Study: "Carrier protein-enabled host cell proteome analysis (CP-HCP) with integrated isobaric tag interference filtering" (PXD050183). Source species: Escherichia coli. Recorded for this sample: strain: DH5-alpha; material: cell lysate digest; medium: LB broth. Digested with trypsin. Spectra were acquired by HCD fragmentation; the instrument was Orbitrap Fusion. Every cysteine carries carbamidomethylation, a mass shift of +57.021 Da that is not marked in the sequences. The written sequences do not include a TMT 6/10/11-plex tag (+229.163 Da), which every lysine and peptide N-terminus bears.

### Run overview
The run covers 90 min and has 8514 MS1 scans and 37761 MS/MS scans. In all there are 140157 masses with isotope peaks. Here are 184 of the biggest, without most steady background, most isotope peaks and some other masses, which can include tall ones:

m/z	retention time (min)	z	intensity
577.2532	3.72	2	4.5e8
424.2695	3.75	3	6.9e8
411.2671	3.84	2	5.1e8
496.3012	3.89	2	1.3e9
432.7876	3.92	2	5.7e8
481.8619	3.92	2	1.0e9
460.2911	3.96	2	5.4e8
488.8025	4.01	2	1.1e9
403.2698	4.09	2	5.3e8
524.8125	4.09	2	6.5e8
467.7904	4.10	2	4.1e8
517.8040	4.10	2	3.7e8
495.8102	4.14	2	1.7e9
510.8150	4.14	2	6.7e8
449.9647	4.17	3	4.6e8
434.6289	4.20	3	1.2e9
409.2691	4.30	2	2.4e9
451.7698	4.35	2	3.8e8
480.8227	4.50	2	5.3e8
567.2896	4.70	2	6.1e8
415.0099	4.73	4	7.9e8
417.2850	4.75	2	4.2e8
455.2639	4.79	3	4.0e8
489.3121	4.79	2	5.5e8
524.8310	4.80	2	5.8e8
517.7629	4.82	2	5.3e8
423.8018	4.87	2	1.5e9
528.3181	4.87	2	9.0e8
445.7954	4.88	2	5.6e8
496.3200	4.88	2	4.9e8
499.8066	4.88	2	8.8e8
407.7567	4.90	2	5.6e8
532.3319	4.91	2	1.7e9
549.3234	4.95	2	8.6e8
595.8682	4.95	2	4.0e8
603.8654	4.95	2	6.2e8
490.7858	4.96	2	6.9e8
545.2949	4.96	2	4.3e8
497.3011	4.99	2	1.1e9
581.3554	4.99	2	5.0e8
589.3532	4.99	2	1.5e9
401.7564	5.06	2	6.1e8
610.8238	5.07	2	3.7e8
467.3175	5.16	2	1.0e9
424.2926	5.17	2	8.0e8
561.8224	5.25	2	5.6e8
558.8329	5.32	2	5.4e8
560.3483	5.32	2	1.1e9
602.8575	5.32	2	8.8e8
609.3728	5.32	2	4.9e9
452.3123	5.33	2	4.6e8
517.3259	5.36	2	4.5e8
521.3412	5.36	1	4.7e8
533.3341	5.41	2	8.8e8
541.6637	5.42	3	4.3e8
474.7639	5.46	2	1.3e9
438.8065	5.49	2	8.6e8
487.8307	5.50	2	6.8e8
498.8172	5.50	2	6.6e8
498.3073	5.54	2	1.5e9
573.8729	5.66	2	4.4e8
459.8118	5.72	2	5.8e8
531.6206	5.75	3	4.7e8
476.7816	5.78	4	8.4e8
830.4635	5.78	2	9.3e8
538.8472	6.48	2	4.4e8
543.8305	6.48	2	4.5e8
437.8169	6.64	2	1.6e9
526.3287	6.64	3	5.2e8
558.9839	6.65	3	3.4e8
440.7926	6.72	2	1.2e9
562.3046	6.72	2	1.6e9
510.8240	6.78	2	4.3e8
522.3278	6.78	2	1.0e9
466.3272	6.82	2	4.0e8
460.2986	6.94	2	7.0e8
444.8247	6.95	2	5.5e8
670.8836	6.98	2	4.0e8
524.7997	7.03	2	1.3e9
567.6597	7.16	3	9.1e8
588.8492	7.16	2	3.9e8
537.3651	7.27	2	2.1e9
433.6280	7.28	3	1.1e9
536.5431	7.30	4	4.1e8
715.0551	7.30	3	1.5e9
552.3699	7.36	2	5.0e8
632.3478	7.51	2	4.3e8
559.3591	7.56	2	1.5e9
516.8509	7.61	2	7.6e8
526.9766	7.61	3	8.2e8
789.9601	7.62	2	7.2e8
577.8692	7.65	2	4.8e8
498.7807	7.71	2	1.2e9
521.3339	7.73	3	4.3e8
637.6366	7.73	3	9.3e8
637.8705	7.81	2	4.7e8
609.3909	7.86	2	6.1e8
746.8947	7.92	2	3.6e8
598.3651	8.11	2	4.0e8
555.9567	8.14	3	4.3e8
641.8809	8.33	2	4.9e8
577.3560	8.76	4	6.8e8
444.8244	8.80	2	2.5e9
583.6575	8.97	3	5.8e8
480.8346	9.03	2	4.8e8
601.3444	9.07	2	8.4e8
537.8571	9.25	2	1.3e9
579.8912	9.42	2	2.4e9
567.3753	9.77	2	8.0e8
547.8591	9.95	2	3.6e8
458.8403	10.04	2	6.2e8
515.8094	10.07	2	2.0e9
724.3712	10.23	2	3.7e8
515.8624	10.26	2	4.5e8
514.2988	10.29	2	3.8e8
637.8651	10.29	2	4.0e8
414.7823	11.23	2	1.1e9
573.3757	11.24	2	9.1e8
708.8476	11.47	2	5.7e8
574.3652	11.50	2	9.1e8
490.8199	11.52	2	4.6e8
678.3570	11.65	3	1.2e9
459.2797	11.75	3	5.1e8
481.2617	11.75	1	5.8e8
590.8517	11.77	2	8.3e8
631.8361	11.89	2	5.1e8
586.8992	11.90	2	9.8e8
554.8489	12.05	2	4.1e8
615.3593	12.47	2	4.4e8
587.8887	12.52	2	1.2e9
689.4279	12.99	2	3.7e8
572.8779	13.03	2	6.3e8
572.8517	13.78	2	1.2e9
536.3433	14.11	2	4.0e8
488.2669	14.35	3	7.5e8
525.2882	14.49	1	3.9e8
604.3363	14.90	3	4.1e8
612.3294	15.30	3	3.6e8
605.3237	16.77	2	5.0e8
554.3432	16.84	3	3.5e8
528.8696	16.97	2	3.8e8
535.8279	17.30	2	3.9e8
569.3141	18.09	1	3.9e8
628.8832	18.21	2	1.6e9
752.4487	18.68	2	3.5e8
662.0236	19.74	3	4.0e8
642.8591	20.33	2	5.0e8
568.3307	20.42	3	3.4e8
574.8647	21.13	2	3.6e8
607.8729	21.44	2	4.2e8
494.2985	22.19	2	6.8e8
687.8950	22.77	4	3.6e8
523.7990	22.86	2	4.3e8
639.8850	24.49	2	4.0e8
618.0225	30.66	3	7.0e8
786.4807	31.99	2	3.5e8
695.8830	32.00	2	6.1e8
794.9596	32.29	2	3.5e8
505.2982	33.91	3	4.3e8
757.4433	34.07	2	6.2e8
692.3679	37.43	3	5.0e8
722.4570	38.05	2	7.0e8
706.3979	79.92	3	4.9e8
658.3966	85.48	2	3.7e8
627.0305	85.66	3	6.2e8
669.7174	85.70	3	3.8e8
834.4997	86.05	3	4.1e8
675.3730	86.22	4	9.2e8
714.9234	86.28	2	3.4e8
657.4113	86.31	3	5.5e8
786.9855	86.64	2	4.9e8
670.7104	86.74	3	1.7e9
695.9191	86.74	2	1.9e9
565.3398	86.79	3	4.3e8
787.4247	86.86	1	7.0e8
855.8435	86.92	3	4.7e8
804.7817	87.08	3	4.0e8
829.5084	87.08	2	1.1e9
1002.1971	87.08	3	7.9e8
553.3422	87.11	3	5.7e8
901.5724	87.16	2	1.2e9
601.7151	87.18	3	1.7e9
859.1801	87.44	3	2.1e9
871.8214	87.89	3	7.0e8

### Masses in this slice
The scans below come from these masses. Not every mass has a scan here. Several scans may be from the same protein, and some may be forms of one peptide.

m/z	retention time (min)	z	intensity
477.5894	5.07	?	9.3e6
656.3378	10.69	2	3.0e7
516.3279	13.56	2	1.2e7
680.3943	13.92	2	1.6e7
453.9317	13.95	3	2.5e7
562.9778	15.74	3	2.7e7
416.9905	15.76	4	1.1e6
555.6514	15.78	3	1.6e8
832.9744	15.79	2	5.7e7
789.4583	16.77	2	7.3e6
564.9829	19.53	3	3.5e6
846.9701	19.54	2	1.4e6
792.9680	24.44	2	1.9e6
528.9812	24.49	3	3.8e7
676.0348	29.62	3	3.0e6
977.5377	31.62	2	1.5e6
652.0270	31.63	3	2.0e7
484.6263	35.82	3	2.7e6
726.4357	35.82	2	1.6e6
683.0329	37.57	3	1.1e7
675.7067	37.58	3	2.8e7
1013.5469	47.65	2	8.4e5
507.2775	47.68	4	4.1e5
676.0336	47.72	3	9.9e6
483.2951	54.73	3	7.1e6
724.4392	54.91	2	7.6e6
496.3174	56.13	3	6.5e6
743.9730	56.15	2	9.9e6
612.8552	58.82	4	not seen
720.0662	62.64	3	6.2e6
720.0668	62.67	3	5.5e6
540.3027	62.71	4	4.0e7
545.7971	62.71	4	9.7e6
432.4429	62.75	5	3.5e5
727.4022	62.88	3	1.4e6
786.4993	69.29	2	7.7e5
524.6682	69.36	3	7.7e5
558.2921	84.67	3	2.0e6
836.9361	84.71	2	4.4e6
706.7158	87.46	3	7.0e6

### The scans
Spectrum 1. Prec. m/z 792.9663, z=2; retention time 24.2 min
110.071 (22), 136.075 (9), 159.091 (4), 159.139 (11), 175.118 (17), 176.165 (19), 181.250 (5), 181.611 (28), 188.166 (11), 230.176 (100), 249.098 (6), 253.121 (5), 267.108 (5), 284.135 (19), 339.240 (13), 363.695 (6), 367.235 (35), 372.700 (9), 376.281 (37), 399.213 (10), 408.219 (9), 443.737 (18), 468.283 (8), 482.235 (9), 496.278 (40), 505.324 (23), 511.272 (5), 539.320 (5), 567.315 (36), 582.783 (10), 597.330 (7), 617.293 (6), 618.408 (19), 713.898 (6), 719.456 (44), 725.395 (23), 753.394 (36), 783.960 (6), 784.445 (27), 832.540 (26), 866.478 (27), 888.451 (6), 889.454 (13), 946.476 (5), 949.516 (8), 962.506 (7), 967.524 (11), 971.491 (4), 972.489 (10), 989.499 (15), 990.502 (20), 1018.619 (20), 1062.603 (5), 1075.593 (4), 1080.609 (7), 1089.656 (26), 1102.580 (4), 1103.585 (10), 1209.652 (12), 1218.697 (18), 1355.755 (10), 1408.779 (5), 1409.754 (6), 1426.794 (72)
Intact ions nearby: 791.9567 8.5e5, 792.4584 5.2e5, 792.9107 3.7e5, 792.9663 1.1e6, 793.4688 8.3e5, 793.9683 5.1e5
Best candidate: HEAWITLEK
Chance of being right: 0.99
Fragment annotation: 110.071 imm(H), 159.091 imm(W), 339.240 a1, 367.235 b1, 376.281 y1, 468.283 a2, 496.278 b2, 505.324 y2, 539.320 a3, 567.315 b3, 618.408 y3, 719.456 y4, 725.395 a4, 753.394 b4, 783.960 prec-H2O++, 784.445 prec-NH3++, 832.540 y5, 866.478 b5, 949.516 b6-H2O, 967.524 b6, 1018.619 y6, 1062.603 b7-H2O, 1080.609 b7, 1089.656 y7, 1209.652 b8, 1218.697 y8

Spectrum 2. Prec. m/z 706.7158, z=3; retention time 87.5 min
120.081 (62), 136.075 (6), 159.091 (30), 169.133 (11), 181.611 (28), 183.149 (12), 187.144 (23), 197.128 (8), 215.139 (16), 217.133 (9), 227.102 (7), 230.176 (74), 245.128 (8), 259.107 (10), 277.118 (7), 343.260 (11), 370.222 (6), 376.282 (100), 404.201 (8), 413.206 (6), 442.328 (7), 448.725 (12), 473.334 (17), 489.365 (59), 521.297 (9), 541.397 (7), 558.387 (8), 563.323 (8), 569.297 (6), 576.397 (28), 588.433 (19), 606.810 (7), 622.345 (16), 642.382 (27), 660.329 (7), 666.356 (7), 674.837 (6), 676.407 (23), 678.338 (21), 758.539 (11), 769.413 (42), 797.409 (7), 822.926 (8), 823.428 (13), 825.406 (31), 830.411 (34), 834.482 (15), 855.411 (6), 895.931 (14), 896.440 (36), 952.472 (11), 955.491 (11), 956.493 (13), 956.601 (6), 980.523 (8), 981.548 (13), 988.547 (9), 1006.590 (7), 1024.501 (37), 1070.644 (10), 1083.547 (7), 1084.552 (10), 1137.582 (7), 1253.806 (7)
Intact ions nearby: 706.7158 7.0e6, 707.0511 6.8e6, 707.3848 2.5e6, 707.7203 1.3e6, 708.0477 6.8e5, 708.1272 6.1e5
Best candidate: MTESFAQLFEESLK
Chance of being right: 0.99
Fragment annotation: 120.081 imm(F), 376.282 y1, 489.365 y2, 558.387 y3-H2O, 576.397 y3, 660.329 b4-H2O, 678.338 b4, 797.409 a5, 825.406 b5, 834.482 y5, 896.440 b6, 981.548 y6, 1024.501 b7, 1137.582 b8

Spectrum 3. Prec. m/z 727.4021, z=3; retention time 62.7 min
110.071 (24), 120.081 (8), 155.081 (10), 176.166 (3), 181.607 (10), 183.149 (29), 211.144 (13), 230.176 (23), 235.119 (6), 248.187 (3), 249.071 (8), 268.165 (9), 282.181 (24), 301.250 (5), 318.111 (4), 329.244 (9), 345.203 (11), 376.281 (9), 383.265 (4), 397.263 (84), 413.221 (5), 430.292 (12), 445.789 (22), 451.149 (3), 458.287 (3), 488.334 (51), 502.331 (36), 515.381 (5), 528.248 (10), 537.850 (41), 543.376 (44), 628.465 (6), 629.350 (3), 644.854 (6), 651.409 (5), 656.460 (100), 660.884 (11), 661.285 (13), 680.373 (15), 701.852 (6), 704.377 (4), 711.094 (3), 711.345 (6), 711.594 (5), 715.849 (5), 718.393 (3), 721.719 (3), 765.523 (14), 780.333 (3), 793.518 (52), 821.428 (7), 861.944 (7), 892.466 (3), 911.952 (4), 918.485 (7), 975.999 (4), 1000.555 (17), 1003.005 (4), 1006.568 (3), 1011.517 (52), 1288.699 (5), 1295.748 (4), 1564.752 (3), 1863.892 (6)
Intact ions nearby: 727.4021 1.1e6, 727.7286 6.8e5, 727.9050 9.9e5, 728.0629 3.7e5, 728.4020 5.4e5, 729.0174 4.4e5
Best candidate: no reliable match

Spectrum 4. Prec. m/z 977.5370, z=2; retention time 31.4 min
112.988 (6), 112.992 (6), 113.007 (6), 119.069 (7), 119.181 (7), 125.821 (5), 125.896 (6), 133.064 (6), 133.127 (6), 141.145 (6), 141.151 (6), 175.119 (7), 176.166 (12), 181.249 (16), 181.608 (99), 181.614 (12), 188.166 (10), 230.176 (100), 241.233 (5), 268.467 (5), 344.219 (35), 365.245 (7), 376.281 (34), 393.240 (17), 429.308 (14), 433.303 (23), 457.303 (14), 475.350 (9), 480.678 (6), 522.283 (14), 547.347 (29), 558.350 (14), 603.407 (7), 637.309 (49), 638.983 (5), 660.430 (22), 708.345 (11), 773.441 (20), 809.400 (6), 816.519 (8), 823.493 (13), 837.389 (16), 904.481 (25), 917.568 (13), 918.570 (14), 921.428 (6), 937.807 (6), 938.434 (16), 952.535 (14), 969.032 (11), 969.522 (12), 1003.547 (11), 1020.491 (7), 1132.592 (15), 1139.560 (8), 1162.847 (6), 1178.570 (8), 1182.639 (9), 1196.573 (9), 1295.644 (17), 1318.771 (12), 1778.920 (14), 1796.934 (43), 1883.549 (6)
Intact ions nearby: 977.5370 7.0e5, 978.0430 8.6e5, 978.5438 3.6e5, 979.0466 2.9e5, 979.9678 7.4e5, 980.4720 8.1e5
Best candidate: YEDAETVTGVINGK
Chance of being right: 0.99
Fragment annotation: 365.245 a1, 376.281 y1, 393.240 b1, 433.303 y2, 522.283 b2, 547.347 y3, 637.309 b3, 660.430 y4, 708.345 b4, 809.400 a5, 816.519 y6, 837.389 b5, 917.568 y7, 918.570 y7 isotope, 938.434 b6, 969.032 prec-NH3++

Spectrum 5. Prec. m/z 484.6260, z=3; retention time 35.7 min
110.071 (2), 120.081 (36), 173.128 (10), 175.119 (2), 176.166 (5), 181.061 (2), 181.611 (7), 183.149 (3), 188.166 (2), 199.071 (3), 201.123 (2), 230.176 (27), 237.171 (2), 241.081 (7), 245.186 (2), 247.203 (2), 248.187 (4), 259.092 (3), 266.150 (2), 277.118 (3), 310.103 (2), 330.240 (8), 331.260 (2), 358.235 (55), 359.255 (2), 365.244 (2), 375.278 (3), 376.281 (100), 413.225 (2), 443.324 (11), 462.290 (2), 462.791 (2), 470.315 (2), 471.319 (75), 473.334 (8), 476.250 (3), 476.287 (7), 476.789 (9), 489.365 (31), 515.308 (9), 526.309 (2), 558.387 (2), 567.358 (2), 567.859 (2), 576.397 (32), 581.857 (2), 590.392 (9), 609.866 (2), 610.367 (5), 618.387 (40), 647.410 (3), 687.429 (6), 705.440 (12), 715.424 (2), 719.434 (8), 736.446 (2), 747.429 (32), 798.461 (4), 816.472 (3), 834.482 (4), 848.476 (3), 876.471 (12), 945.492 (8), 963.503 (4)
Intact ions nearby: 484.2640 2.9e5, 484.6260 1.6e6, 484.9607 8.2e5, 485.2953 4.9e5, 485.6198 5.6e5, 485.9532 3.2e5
Relative to scan 2, the neutral mass is about 666.27 Da lighter. Shared peaks include scan 2's y1, y2, y3 and y5. Moved by the same mass: that scan's b7 to 358.235 (b1 here), b8 to 471.319 (b2 here).
Best candidate: QLFEESLK
Chance of being right: 0.99
Fragment annotation: 120.081 imm(F), 245.186 y2++, 330.240 a1, 358.235 b1, 359.255 y1-NH3, 376.281 y1, 443.324 a2, 471.319 b2, 489.365 y2, 558.387 y3-H2O, 576.397 y3, 590.392 a3, 618.387 b3, 687.429 y4-H2O, 705.440 y4, 719.434 a4, 747.429 b4, 816.472 y5-H2O, 834.482 y5, 848.476 a5, 876.471 b5, 945.492 b6-H2O, 963.503 b6

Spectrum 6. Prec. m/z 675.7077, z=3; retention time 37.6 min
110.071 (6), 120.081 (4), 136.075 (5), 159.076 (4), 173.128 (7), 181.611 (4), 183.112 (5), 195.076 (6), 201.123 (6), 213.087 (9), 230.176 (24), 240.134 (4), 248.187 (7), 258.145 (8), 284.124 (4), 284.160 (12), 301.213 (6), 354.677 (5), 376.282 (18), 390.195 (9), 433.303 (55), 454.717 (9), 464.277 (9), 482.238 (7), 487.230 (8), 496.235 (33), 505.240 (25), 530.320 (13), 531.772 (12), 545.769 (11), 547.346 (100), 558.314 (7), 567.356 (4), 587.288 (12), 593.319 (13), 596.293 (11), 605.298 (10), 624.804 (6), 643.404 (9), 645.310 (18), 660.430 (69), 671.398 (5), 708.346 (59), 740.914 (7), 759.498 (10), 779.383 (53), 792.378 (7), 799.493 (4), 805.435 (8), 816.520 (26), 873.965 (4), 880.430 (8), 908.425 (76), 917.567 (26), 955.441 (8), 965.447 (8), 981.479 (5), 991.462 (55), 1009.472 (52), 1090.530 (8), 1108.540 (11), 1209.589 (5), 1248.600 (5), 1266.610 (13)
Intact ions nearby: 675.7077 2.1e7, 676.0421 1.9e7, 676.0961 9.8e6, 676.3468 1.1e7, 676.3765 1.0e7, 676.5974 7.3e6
Compared with scan 4, this peptide measures about 71.04 Da heavier. The peaks in common include that scan's y1, y2, y3, y4, y6 and y7. Moved by the same mass: that scan's b1 to 464.277 (b2 here), b2 to 593.319 (b3 here), b3 to 708.346 (b4 here), b4 to 779.383 (b5 here), b5 to 908.425 (b6 here).
Best candidate: AYEDAETVTGVINGK
Chance of being right: 0.99
Fragment annotation: 136.075 imm(Y), 159.076 internal TG, 173.128 internal TV-CO, 183.112 internal TV-H2O, 201.123 internal TV, 240.134 internal VTG-H2O, 258.145 internal VTG, 301.213 b1, 376.282 y1, 433.303 y2, 464.277 b2, 530.320 y3-NH3, 547.346 y3, 593.319 b3, 643.404 y4-NH3, 660.430 y4, 708.346 b4, 759.498 y5, 779.383 b5, 799.493 y6-NH3, 816.520 y6, 880.430 a6, 908.425 b6, 917.567 y7, 981.479 a7, 991.462 b7-H2O, 1009.472 b7, 1090.530 b8-H2O, 1108.540 b8, 1209.589 b9, 1248.600 b10-H2O, 1266.610 b10

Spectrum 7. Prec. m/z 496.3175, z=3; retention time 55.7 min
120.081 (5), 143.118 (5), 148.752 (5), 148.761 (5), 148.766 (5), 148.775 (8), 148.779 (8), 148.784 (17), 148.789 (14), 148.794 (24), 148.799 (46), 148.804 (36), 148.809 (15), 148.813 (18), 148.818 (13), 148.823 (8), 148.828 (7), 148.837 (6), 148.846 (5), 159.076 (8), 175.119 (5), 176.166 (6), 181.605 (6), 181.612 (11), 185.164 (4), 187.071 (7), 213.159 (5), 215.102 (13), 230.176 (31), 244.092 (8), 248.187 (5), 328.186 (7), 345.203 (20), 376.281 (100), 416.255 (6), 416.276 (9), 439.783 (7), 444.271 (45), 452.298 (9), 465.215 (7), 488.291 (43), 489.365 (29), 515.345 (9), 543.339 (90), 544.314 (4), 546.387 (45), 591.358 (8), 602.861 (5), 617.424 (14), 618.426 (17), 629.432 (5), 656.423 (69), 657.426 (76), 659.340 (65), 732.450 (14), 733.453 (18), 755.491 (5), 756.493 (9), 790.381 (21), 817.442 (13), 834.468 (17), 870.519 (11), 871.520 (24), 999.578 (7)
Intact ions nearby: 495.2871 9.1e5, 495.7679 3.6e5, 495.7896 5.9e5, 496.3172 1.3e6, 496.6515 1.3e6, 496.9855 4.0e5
Best candidate: DVVLVDAGLK
Chance of being right: 0.99
Fragment annotation: 345.203 b1, 376.281 y1, 416.276 a2, 444.271 b2, 489.365 y2, 515.345 a3, 543.339 b3, 546.387 y3, 617.424 y4, 656.423 b4, 732.450 y5, 755.491 b5, 870.519 b6

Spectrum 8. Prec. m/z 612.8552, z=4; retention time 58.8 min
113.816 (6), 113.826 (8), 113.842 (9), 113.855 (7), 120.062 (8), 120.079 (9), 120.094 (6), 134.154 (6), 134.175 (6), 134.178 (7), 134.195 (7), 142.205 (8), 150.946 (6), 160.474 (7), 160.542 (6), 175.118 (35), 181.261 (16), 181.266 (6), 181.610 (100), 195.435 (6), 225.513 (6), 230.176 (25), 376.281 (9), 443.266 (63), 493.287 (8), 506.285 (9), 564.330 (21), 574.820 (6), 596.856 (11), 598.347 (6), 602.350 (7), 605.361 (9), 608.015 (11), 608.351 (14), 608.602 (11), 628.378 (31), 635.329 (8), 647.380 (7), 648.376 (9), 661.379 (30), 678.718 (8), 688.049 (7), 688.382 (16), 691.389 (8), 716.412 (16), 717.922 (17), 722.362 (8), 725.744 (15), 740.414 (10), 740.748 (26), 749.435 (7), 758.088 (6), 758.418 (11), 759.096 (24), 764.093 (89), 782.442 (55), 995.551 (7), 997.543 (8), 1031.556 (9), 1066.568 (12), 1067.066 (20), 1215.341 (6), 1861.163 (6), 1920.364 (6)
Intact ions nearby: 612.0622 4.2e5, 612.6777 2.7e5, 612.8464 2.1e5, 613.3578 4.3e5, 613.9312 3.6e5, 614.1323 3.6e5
Best candidate: FEESLKEIETRPGSIVR
Chance of being right: 0.99
Fragment annotation: 120.079 imm(F), 175.118 y1, 443.266 y8++, 506.285 b2, 564.330 y10++, 596.856 b6++, 605.361 y14+++, 608.351 prec-H2O++++, 608.602 prec-NH3++++, 628.378 y6, 635.329 b3, 648.376 y15+++, 661.379 b7++, 688.049 b14+++, 688.382 b14+++ isotope, 691.389 y16+++, 717.922 b8++, 722.362 b4, 725.744 b15+++, 782.442 b9++, 997.543 y9-NH3, 1031.556 b14++

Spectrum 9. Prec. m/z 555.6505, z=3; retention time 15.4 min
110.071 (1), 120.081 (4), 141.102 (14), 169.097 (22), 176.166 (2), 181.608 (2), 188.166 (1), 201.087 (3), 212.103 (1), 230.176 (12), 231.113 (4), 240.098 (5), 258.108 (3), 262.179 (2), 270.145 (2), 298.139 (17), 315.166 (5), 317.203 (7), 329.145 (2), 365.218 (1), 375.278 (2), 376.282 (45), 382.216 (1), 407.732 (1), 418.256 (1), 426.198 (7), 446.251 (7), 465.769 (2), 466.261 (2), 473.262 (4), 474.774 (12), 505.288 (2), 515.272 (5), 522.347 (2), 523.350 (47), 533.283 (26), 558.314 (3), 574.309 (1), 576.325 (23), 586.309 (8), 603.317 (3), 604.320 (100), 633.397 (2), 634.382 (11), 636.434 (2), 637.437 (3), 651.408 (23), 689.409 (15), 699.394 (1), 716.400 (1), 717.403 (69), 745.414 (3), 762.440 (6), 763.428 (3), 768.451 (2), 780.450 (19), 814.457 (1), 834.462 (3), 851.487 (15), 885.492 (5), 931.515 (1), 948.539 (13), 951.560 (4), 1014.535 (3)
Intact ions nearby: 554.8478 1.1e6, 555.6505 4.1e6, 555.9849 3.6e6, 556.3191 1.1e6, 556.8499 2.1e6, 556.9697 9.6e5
Best candidate: SESAIPAEQFK
Chance of being right: 0.99
Fragment annotation: 120.081 imm(F), 141.102 internal PA-CO, 169.097 internal PA, 201.087 internal AE, 240.098 internal EQ-H2O, 258.108 internal EQ, 262.179 y2++, 298.139 internal PAE, 317.203 b1, 329.145 internal AEQ, 376.282 y1, 382.216 y4-NH3++, 418.256 a2, 426.198 internal PAEQ, 446.251 b2, 465.769 y6-H2O++, 466.261 y6-NH3++, 474.774 y6++, 505.288 a3, 515.272 b3-H2O, 523.350 y2, 533.283 b3, 558.314 y8-NH3++, 576.325 a4, 586.309 b4-H2O, 604.320 b4, 633.397 y3-H2O, 634.382 y3-NH3, 651.408 y3, 689.409 a5, 699.394 b5-H2O, 717.403 b5, 762.440 y4-H2O, 763.428 y4-NH3, 780.450 y4, 814.457 b6, 834.462 y5-NH3, 851.487 y5, 885.492 b7, 931.515 y6-NH3, 948.539 y6, 1014.535 b8

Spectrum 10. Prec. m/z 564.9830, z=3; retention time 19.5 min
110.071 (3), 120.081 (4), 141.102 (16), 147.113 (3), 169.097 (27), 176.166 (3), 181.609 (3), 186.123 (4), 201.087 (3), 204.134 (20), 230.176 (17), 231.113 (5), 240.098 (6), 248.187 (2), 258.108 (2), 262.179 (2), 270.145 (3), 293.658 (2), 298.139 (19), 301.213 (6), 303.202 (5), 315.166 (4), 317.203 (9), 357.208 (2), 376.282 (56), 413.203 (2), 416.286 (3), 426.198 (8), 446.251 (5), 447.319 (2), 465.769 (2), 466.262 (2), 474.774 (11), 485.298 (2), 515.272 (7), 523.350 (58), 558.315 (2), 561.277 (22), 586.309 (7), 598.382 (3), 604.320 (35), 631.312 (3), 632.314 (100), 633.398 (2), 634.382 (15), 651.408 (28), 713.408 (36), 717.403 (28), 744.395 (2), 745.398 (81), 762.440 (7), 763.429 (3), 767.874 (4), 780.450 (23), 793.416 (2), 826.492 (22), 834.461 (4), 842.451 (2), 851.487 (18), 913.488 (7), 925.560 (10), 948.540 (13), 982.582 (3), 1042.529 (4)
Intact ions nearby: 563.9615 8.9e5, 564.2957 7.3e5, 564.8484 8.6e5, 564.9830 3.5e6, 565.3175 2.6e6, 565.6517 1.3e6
Compared with scan 9, this peptide measures about 28.00 Da heavier. Recurring here: scan 9's y1, y2, y2++, y3, y4, y5, y6 and y6++. Moved by the same mass: scan 9's b3 to 561.277, b4 to 632.314, b5 to 745.398, b6 to 842.451, b7 to 913.488.
Best candidate: SES[Formyl]AIPAEQFK
Chance of being right: 0.85
Fragment annotation: 120.081 imm(F), 141.102 internal PA-CO, 169.097 internal PA, 201.087 internal AE, 240.098 internal EQ-H2O, 258.108 internal EQ, 262.179 y2++, 298.139 internal PAE, 317.203 b1, 376.282 y1, 426.198 internal PAEQ, 446.251 b2, 465.769 y6-H2O++, 466.262 y6-NH3++, 474.774 y6++, 523.350 y2, 558.315 y8-NH3++, 561.277 b3, 604.320 a4, 632.314 b4, 633.398 y3-H2O, 634.382 y3-NH3, 651.408 y3, 717.403 a5, 745.398 b5, 762.440 y4-H2O, 763.429 y4-NH3, 780.450 y4, 834.461 y5-NH3, 842.451 b6, 851.487 y5, 913.488 b7, 948.540 y6, 1042.529 b8

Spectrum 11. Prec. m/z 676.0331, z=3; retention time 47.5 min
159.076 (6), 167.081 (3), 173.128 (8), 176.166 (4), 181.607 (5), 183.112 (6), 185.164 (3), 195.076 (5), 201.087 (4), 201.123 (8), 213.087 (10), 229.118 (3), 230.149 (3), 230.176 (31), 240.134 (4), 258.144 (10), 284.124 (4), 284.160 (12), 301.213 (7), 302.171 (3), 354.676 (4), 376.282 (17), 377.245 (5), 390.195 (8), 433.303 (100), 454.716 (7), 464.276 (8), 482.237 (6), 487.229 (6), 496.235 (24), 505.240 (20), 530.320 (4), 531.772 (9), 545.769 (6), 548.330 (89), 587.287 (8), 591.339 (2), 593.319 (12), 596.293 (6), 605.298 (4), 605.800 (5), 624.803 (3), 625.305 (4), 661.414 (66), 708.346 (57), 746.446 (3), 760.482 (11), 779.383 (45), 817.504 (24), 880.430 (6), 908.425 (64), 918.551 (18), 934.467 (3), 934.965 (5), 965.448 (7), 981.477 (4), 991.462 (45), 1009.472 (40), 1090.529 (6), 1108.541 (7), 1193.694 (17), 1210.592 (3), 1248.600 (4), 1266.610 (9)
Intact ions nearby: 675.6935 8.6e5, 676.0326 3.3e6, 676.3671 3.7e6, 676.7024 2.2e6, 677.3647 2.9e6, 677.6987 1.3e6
Relative to scan 6, this peptide measures about 0.98 Da heavier. Recurring here: that scan's b4, b5, b6, b7, b8, b10, y1 and y2. Moved by the same mass: scan 6's y3 to 548.330, y4 to 661.414, y5 to 760.482, y6 to 817.504, y7 to 918.551.
Best candidate: AYEDAETVTGVIN[Deamidated]GK
Chance of being right: 0.99
Fragment annotation: 159.076 internal TG, 173.128 internal TV-CO, 183.112 internal TV-H2O, 201.087 internal AE, 201.123 internal TV, 229.118 internal IN[Deamidated], 240.134 internal VTG-H2O, 258.144 internal VTG, 284.160 internal TVT-H2O, 301.213 b1, 302.171 internal TVT, 376.282 y1, 433.303 y2, 464.276 b2, 530.320 y3-H2O, 548.330 y3, 593.319 b3, 661.414 y4, 708.346 b4, 760.482 y5, 779.383 b5, 817.504 y6, 880.430 a6, 908.425 b6, 918.551 y7, 981.477 a7, 991.462 b7-H2O, 1009.472 b7, 1090.529 b8-H2O, 1108.541 b8, 1248.600 b10-H2O, 1266.610 b10

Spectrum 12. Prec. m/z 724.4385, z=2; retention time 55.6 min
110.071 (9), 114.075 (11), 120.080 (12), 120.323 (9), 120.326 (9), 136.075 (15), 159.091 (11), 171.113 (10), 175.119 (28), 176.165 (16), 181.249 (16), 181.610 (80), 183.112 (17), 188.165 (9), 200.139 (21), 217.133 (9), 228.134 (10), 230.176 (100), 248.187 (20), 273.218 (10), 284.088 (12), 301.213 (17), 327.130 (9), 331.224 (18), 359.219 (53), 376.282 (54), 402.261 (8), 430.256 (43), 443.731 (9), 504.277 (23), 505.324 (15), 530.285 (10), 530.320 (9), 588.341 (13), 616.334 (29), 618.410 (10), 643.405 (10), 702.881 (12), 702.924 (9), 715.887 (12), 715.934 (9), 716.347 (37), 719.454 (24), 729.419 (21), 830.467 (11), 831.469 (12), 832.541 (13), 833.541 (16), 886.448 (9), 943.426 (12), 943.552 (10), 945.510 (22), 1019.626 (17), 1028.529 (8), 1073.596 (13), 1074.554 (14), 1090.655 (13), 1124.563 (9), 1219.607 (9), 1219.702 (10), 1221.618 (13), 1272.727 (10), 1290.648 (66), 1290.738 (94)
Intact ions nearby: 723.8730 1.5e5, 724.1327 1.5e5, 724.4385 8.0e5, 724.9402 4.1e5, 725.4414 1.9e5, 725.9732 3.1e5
Against scan 1, the neutral mass is about 137.06 Da lighter. Recurring here: that scan's y1, y2, y3, y4 and y5. Moved by the same mass: that scan's b2 to 359.219 (b1 here), b3 to 430.256 (b2 here), b4 to 616.334 (b3 here), b5 to 729.419 (b4 here), b6 to 830.467 (b5 here).
Best candidate: EAWITLEK
Chance of being right: 0.99
Fragment annotation: 159.091 imm(W), 331.224 a1, 359.219 b1, 376.282 y1, 402.261 a2, 430.256 b2, 505.324 y2, 588.341 a3, 616.334 b3, 618.410 y3, 715.934 prec-NH3++, 719.454 y4, 729.419 b4, 830.467 b5, 832.541 y5, 943.552 b6

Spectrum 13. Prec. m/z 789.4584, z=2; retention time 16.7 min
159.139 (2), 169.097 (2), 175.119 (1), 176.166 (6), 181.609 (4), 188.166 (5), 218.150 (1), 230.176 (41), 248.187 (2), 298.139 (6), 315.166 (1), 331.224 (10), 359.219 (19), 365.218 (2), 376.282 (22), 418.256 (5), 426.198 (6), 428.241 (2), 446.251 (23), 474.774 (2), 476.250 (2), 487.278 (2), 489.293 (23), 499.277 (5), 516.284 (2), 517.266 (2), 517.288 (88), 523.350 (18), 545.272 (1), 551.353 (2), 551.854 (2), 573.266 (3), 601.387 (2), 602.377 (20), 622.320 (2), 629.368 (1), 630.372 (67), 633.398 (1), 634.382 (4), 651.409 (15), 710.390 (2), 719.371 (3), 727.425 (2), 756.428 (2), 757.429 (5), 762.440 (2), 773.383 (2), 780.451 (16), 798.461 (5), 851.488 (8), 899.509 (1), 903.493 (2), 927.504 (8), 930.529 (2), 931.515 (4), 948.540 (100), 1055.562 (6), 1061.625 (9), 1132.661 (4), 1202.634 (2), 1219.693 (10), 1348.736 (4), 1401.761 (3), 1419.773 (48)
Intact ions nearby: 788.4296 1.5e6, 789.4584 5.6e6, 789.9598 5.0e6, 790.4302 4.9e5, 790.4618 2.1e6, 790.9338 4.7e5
Compared with scan 9, the neutral mass is about 87.03 Da lighter. Shared peaks include that scan's y1, y2, y3, y4, y5, y6 and y6++. Shifted by that mass: that scan's b2 to 359.219 (b1 here), b3 to 446.251 (b2 here), b4 to 517.288 (b3 here), b5 to 630.372 (b4 here), b6 to 727.425 (b5 here).
Best candidate: ESAIPAEQFK
Chance of being right: 0.99
Fragment annotation: 169.097 internal PA, 298.139 internal PAE, 331.224 a1, 359.219 b1, 376.282 y1, 418.256 a2, 426.198 internal PAEQ, 428.241 b2-H2O, 446.251 b2, 474.774 y6++, 489.293 a3, 499.277 b3-H2O, 517.288 b3, 523.350 y2, 573.266 internal PAEQF, 602.377 a4, 630.372 b4, 633.398 y3-H2O, 634.382 y3-NH3, 651.409 y3, 727.425 b5, 762.440 y4-H2O, 780.451 y4, 798.461 b6, 851.488 y5, 899.509 a7, 927.504 b7, 930.529 y6-H2O, 931.515 y6-NH3, 948.540 y6, 1055.562 b8, 1061.625 y7, 1132.661 y8, 1202.634 b9, 1219.693 y9

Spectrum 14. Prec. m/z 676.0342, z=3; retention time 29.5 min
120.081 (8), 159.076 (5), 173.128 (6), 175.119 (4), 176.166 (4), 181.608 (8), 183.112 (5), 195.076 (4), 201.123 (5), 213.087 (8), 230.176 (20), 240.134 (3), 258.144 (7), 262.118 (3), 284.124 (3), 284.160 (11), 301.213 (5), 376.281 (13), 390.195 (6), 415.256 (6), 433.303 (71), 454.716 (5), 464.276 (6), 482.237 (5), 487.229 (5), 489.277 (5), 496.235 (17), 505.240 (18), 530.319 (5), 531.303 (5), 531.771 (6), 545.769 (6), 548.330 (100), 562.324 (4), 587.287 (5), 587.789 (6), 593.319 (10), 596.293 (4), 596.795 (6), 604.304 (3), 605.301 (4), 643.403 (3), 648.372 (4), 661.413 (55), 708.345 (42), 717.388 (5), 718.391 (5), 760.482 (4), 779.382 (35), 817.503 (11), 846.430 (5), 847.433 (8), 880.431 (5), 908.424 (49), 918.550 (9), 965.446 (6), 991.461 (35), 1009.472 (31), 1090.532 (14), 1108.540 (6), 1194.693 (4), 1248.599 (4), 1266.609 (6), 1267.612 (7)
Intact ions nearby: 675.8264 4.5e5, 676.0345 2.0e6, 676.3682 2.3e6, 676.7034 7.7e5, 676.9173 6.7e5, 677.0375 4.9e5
Same precursor as scan 11, but 18 min earlier. The peaks in common include scan 11's b10, y1, y2, y3, y4, y5, y6 and y7.
Best candidate: AYEDAETVTGVIN[Deamidated]GK
Chance of being right: 0.99
Fragment annotation: 159.076 internal TG, 173.128 internal TV-CO, 183.112 internal TV-H2O, 201.123 internal TV, 240.134 internal VTG-H2O, 258.144 internal VTG, 301.213 b1, 376.281 y1, 433.303 y2, 464.276 b2, 530.319 y3-H2O, 531.303 y3-NH3, 548.330 y3, 593.319 b3, 643.403 y4-H2O, 661.413 y4, 708.345 b4, 717.388 y12++, 760.482 y5, 779.382 b5, 817.503 y6, 880.431 a6, 908.424 b6, 918.550 y7, 991.461 b7-H2O, 1009.472 b7, 1090.532 b8-H2O, 1108.540 b8, 1248.599 b10-H2O, 1266.609 b10, 1267.612 b10 isotope

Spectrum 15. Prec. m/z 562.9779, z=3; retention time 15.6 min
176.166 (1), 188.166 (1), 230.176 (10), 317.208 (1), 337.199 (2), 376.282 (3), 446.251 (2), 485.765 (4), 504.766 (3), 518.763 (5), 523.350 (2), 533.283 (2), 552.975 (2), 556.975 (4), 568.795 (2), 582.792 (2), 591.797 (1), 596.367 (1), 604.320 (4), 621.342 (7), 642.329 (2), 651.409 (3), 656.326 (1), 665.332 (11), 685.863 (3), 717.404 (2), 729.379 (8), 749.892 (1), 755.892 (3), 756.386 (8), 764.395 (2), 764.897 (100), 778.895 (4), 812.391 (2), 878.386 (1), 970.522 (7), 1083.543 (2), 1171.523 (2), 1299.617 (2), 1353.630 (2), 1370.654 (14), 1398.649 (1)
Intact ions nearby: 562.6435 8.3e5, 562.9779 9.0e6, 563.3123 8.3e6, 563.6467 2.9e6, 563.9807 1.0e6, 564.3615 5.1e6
Compared with scan 9, the neutral mass is about 21.98 Da heavier. Recurring here: that scan's b1, b2, b3, b4, b5, y1, y2 and y3. Moved by the same mass, divided by the ion's charge: that scan's y6 to 970.522, y6++ to 485.765.
Best candidate: SESAIPAEQFK and a sodium ion in place of a proton (+21.982 Da), position not fixed by the fragments
Chance of being right: 0.90
Fragment annotation: 317.208 b1, 376.282 y1, 446.251 b2, 485.765 y6++, 523.350 y2, 533.283 b3, 556.975 prec-H2O+++, 604.320 b4, 621.342 y9++, 651.409 y3, 685.863 y10++, 717.404 b5, 970.522 y6

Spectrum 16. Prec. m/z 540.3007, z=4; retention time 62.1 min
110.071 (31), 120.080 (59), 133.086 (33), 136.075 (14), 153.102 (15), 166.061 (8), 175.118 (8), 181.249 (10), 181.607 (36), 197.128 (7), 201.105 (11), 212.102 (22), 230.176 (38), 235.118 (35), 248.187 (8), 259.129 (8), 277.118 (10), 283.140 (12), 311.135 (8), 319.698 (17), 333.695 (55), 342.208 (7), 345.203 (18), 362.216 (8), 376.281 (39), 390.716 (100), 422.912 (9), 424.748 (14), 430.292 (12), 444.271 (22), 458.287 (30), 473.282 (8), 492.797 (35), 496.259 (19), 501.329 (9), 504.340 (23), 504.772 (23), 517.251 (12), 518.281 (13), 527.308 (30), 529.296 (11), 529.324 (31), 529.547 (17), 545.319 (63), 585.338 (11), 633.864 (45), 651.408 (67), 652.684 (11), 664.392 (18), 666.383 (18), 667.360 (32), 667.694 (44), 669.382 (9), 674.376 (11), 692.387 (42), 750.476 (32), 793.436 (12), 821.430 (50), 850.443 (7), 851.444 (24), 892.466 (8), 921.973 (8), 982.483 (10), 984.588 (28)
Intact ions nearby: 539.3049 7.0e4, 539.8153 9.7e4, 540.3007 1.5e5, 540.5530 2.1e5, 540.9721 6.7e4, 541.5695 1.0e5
Best candidate: DISFEAPNAPHVFQK
Chance of being right: 0.99
Fragment annotation: 110.071 imm(H), 120.080 imm(F), 212.102 internal PN, 235.118 internal PH, 277.118 internal FE, 283.140 internal APN, 345.203 b1, 376.281 y1, 422.912 y9+++, 430.292 a2, 444.271 y5++, 458.287 b2, 492.797 y6++, 504.340 y2, 517.251 internal PNAPH, 527.308 b3-H2O, 545.319 b3, 585.338 y8++, 633.864 y9++, 651.408 y3, 664.392 a4, 669.382 y10++, 674.376 b4-H2O, 692.387 b4, 750.476 y4, 793.436 a5, 821.430 b5, 892.466 b6, 984.588 y6

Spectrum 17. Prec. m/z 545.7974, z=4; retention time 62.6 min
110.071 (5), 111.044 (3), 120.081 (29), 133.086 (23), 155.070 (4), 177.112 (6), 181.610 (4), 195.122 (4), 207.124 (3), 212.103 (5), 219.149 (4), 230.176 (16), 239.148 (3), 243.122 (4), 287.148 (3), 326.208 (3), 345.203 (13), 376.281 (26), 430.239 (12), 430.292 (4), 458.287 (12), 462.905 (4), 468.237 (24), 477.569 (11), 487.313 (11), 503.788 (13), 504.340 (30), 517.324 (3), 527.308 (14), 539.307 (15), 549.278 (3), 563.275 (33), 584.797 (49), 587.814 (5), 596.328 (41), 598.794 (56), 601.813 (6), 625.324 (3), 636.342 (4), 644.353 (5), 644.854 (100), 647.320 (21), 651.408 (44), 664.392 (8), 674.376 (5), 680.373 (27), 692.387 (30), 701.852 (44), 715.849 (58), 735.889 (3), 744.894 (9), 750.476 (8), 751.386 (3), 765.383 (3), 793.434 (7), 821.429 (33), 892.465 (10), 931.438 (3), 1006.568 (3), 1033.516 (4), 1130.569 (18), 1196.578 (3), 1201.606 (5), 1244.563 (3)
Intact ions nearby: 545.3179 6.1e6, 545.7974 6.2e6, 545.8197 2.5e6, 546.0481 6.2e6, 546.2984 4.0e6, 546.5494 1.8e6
Best candidate: none found

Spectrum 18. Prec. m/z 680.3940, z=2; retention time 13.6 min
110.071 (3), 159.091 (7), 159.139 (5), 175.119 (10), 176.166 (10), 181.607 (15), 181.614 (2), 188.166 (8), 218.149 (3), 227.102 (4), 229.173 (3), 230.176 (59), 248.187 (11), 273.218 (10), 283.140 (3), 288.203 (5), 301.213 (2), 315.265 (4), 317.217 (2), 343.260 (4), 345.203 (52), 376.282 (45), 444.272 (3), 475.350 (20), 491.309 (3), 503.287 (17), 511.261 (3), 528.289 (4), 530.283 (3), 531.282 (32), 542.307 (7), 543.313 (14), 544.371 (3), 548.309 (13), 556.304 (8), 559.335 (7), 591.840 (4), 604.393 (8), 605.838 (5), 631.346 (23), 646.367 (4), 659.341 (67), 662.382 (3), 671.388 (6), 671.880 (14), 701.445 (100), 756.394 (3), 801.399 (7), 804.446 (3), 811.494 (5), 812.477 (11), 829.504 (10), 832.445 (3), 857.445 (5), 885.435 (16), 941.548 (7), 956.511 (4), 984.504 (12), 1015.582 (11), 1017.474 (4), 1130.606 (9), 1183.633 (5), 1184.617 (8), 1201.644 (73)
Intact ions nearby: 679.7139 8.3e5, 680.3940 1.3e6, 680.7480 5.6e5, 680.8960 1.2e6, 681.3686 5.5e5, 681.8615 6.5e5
Best candidate: DWQPEVK
Chance of being right: 0.99
Fragment annotation: 159.091 imm(W), 227.102 internal PE, 345.203 b1, 376.282 y1, 475.350 y2, 503.287 a2, 531.282 b2, 604.393 y3, 631.346 a3, 659.341 b3, 671.388 prec-H2O++, 671.880 prec-NH3++, 701.445 y4, 756.394 b4, 811.494 y5-H2O, 812.477 y5-NH3, 829.504 y5, 857.445 a5, 885.435 b5, 956.511 a6, 984.504 b6, 1015.582 y6

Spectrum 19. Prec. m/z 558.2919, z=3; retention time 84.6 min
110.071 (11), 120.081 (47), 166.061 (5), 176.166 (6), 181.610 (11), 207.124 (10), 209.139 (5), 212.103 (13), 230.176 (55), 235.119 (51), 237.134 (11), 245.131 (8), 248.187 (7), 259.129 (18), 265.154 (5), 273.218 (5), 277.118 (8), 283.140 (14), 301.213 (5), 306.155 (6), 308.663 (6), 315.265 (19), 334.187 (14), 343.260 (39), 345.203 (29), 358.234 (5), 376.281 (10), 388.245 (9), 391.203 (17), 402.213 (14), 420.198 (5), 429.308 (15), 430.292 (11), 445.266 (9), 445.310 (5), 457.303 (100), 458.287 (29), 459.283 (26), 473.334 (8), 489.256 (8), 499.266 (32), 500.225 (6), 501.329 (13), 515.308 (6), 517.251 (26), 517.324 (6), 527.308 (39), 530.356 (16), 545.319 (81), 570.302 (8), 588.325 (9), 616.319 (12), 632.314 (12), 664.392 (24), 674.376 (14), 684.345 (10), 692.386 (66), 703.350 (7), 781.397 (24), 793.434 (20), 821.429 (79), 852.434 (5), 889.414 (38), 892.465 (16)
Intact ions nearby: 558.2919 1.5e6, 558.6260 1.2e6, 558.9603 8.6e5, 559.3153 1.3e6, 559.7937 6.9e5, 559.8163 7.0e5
Against scan 16, the neutral mass is about 485.32 Da lighter. Shared peaks include that scan's b4, b5 and b6. Moved by the same mass, divided by the ion's charge: scan 16's y4 to 265.154 (y2 here), y6 to 499.266 (y4 here), y9++ to 391.203 (y7++ here).
Best candidate: DISFEAPNAPHVF
Chance of being right: 0.99
Fragment annotation: 110.071 imm(H), 120.081 imm(F), 207.124 internal PH-CO, 209.139 internal HV-CO, 212.103 internal PN, 235.119 internal PH, 237.134 internal HV, 265.154 y2, 277.118 internal FE, 283.140 internal APN, 306.155 internal APH, 334.187 internal PHV, 391.203 y7++, 402.213 y3, 420.198 internal NAPH, 499.266 y4, 517.251 internal PNAPH, 570.302 y5, 616.319 internal PNAPHV, 674.376 b4-H2O, 684.345 y6, 692.386 b4, 781.397 y7, 821.429 b5, 852.434 y8, 892.465 b6

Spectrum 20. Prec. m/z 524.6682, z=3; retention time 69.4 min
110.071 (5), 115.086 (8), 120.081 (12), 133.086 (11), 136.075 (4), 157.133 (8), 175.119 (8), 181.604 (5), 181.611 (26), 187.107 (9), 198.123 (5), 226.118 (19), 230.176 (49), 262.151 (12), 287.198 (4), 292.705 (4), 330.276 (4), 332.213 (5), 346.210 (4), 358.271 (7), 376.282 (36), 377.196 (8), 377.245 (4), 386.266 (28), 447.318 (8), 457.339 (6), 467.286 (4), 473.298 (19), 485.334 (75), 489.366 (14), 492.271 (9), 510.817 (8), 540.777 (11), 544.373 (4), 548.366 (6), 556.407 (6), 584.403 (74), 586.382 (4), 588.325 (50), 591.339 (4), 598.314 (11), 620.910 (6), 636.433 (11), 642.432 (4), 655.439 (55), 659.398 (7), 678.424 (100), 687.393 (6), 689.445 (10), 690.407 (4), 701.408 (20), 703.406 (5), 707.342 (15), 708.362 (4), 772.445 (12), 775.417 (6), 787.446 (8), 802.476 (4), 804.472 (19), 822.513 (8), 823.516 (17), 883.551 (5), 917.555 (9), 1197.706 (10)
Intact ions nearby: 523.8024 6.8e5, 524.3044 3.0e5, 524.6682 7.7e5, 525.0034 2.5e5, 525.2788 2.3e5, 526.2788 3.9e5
Best candidate: GVVVAIDKDVV
Chance of being right: 0.99
Fragment annotation: 287.198 b1, 358.271 a2, 386.266 b2, 457.339 a3, 473.298 internal DK, 485.334 b3, 556.407 a4, 584.403 b4, 586.382 internal IDK, 588.325 internal DKD, 620.910 b8++, 655.439 b5, 678.424 b9++, 687.393 internal DKDV, 689.445 y4, 701.408 internal IDKD, 787.446 y5-NH3, 804.472 y5, 883.551 b7, 917.555 y6

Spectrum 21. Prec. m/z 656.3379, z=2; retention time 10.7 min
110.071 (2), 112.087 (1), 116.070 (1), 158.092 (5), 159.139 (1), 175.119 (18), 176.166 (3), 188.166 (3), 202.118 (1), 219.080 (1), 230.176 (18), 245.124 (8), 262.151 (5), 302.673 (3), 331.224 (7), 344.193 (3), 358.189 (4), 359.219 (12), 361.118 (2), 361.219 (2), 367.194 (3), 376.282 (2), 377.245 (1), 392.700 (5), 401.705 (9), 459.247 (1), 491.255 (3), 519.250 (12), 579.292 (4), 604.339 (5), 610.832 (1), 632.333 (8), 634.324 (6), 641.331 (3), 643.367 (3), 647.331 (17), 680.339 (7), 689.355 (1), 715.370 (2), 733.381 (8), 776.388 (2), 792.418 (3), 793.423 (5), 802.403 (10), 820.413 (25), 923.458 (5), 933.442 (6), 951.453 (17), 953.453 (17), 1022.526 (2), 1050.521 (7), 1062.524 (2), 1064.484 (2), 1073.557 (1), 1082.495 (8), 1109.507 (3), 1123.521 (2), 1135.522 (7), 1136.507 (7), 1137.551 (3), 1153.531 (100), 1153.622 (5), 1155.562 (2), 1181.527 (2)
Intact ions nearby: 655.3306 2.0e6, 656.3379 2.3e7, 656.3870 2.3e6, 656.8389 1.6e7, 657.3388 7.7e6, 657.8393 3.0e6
Best candidate: ECITSMVSR
Chance of being right: 0.99
Fragment annotation: 112.087 imm(R-NH3), 158.092 y1-NH3, 175.119 y1, 219.080 internal SM, 245.124 y2-NH3, 262.151 y2, 331.224 a1, 344.193 y3-NH3, 359.219 b1, 361.219 y3, 491.255 a2, 519.250 b2, 579.292 y5, 604.339 a3, 632.333 b3, 647.331 prec-H2O++, 680.339 y6, 715.370 b4-H2O, 733.381 b4, 776.388 y7-NH3, 792.418 a5, 793.423 y7, 802.403 b5-H2O, 820.413 b5, 923.458 a6, 933.442 b6-H2O, 951.453 b6, 953.453 y8, 1022.526 a7, 1050.521 b7, 1137.551 b8

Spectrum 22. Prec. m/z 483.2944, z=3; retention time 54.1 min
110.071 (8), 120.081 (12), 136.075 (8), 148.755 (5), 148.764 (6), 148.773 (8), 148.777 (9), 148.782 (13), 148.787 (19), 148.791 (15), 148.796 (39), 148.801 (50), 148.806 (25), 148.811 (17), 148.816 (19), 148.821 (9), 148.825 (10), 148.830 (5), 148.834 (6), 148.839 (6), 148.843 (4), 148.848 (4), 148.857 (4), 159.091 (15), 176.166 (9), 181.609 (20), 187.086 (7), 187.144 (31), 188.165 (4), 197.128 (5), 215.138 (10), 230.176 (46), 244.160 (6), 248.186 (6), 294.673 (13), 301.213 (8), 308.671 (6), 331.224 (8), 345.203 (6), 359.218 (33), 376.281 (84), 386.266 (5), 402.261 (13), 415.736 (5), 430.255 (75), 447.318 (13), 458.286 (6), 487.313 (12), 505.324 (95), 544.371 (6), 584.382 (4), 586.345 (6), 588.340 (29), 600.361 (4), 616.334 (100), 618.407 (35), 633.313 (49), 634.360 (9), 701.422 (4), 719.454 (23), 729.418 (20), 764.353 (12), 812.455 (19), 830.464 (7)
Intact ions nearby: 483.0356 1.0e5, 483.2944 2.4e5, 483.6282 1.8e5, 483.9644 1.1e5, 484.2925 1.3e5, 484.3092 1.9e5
Same neutral mass as scan 12, in a different charge state, but 2 min earlier. The peaks in common include scan 12's b2, b3, b4, b5, y1, y2, y3 and y4.
Best candidate: EAWITLEK
Chance of being right: 0.99
Fragment annotation: 159.091 imm(W), 187.144 internal IT-CO, 197.128 internal IT-H2O, 215.138 internal IT, 244.160 y2-H2O++, 331.224 a1, 359.218 b1, 376.281 y1, 402.261 a2, 430.255 b2, 487.313 y2-H2O, 505.324 y2, 588.340 a3, 616.334 b3, 618.407 y3, 701.422 a4, 719.454 y4, 729.418 b4, 812.455 b5-H2O, 830.464 b5

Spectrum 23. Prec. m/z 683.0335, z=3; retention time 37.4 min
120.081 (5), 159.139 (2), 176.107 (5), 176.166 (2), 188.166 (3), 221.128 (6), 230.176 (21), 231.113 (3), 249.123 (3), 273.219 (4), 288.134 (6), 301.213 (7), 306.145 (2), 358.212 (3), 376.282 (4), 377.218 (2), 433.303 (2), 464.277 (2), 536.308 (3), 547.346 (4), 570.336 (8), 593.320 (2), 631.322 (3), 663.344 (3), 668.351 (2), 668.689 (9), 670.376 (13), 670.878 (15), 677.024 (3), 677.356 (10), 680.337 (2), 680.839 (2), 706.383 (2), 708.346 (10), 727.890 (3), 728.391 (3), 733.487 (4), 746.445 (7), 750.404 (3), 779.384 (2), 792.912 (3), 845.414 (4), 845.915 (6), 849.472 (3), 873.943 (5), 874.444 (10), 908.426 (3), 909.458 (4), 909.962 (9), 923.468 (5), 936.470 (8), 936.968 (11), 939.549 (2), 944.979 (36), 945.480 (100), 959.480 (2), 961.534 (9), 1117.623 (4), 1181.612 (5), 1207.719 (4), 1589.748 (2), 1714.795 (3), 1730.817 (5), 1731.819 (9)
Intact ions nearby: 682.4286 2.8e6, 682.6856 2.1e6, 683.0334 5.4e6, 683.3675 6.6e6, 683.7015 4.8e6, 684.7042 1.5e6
Best candidate: no reliable match

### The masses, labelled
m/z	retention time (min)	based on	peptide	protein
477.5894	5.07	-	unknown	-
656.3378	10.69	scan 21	ECITSMVSR	secB
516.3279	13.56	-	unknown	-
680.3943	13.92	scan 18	DWQPEVK	secB
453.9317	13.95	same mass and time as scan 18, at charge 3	DWQPEVK	secB
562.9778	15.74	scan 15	SESAIPAEQFK + a sodium ion in place of a proton (+21.982 Da) (site open)	rpsA
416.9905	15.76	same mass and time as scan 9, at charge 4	SESAIPAEQFK	rpsA
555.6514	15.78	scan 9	SESAIPAEQFK	rpsA
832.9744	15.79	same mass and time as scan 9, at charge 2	SESAIPAEQFK	rpsA
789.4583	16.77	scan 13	ESAIPAEQFK	rpsA
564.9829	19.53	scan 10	SES[Formyl]AIPAEQFK	rpsA
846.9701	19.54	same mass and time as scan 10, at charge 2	SES[Formyl]AIPAEQFK	rpsA
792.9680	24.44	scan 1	HEAWITLEK	rpsA
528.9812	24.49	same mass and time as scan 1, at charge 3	HEAWITLEK	rpsA
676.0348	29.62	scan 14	AYEDAETVTGVIN[Deamidated]GK	rpsA
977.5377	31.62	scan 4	YEDAETVTGVINGK	rpsA
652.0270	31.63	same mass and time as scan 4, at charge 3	YEDAETVTGVINGK	rpsA
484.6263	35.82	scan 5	QLFEESLK	rpsA
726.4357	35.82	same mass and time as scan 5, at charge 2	QLFEESLK	rpsA
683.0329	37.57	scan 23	unknown	-
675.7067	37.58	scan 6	AYEDAETVTGVINGK	rpsA
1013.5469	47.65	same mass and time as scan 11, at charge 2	AYEDAETVTGVIN[Deamidated]GK	rpsA
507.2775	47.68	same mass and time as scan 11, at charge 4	AYEDAETVTGVIN[Deamidated]GK	rpsA
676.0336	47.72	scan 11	AYEDAETVTGVIN[Deamidated]GK	rpsA
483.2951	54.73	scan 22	EAWITLEK	rpsA
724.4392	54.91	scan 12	EAWITLEK	rpsA
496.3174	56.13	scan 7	DVVLVDAGLK	rpsA
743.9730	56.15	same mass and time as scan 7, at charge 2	DVVLVDAGLK	rpsA
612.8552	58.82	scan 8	FEESLKEIETRPGSIVR	rpsA
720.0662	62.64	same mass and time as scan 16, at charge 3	DISFEAPNAPHVFQK	secB
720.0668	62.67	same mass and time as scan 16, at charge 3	DISFEAPNAPHVFQK	secB
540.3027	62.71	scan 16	DISFEAPNAPHVFQK	secB
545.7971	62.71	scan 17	unknown	-
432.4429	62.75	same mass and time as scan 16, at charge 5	DISFEAPNAPHVFQK	secB
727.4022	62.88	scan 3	unknown	-
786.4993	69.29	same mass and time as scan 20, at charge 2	GVVVAIDKDVV	rpsA
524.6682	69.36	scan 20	GVVVAIDKDVV	rpsA
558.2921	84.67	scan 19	DISFEAPNAPHVF	secB
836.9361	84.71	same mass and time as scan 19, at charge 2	DISFEAPNAPHVF	secB
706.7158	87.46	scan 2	MTESFAQLFEESLK	rpsA

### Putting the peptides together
- Scans 1, 2, 4, 5, 6, 7, 8, 9, 10, 11, 12, 13, 14, 15, 20 and 22: 11 peptides of Small ribosomal subunit protein bS1 (rpsA, P0AG69). These scans cover residues 1-54 and 92-115 of its 557 residues.
- Scans 16, 18, 19 and 21: 4 peptides of Protein-export protein SecB (secB, P0AG88). These scans cover residues 20-41 and 112-120 of its 155 residues.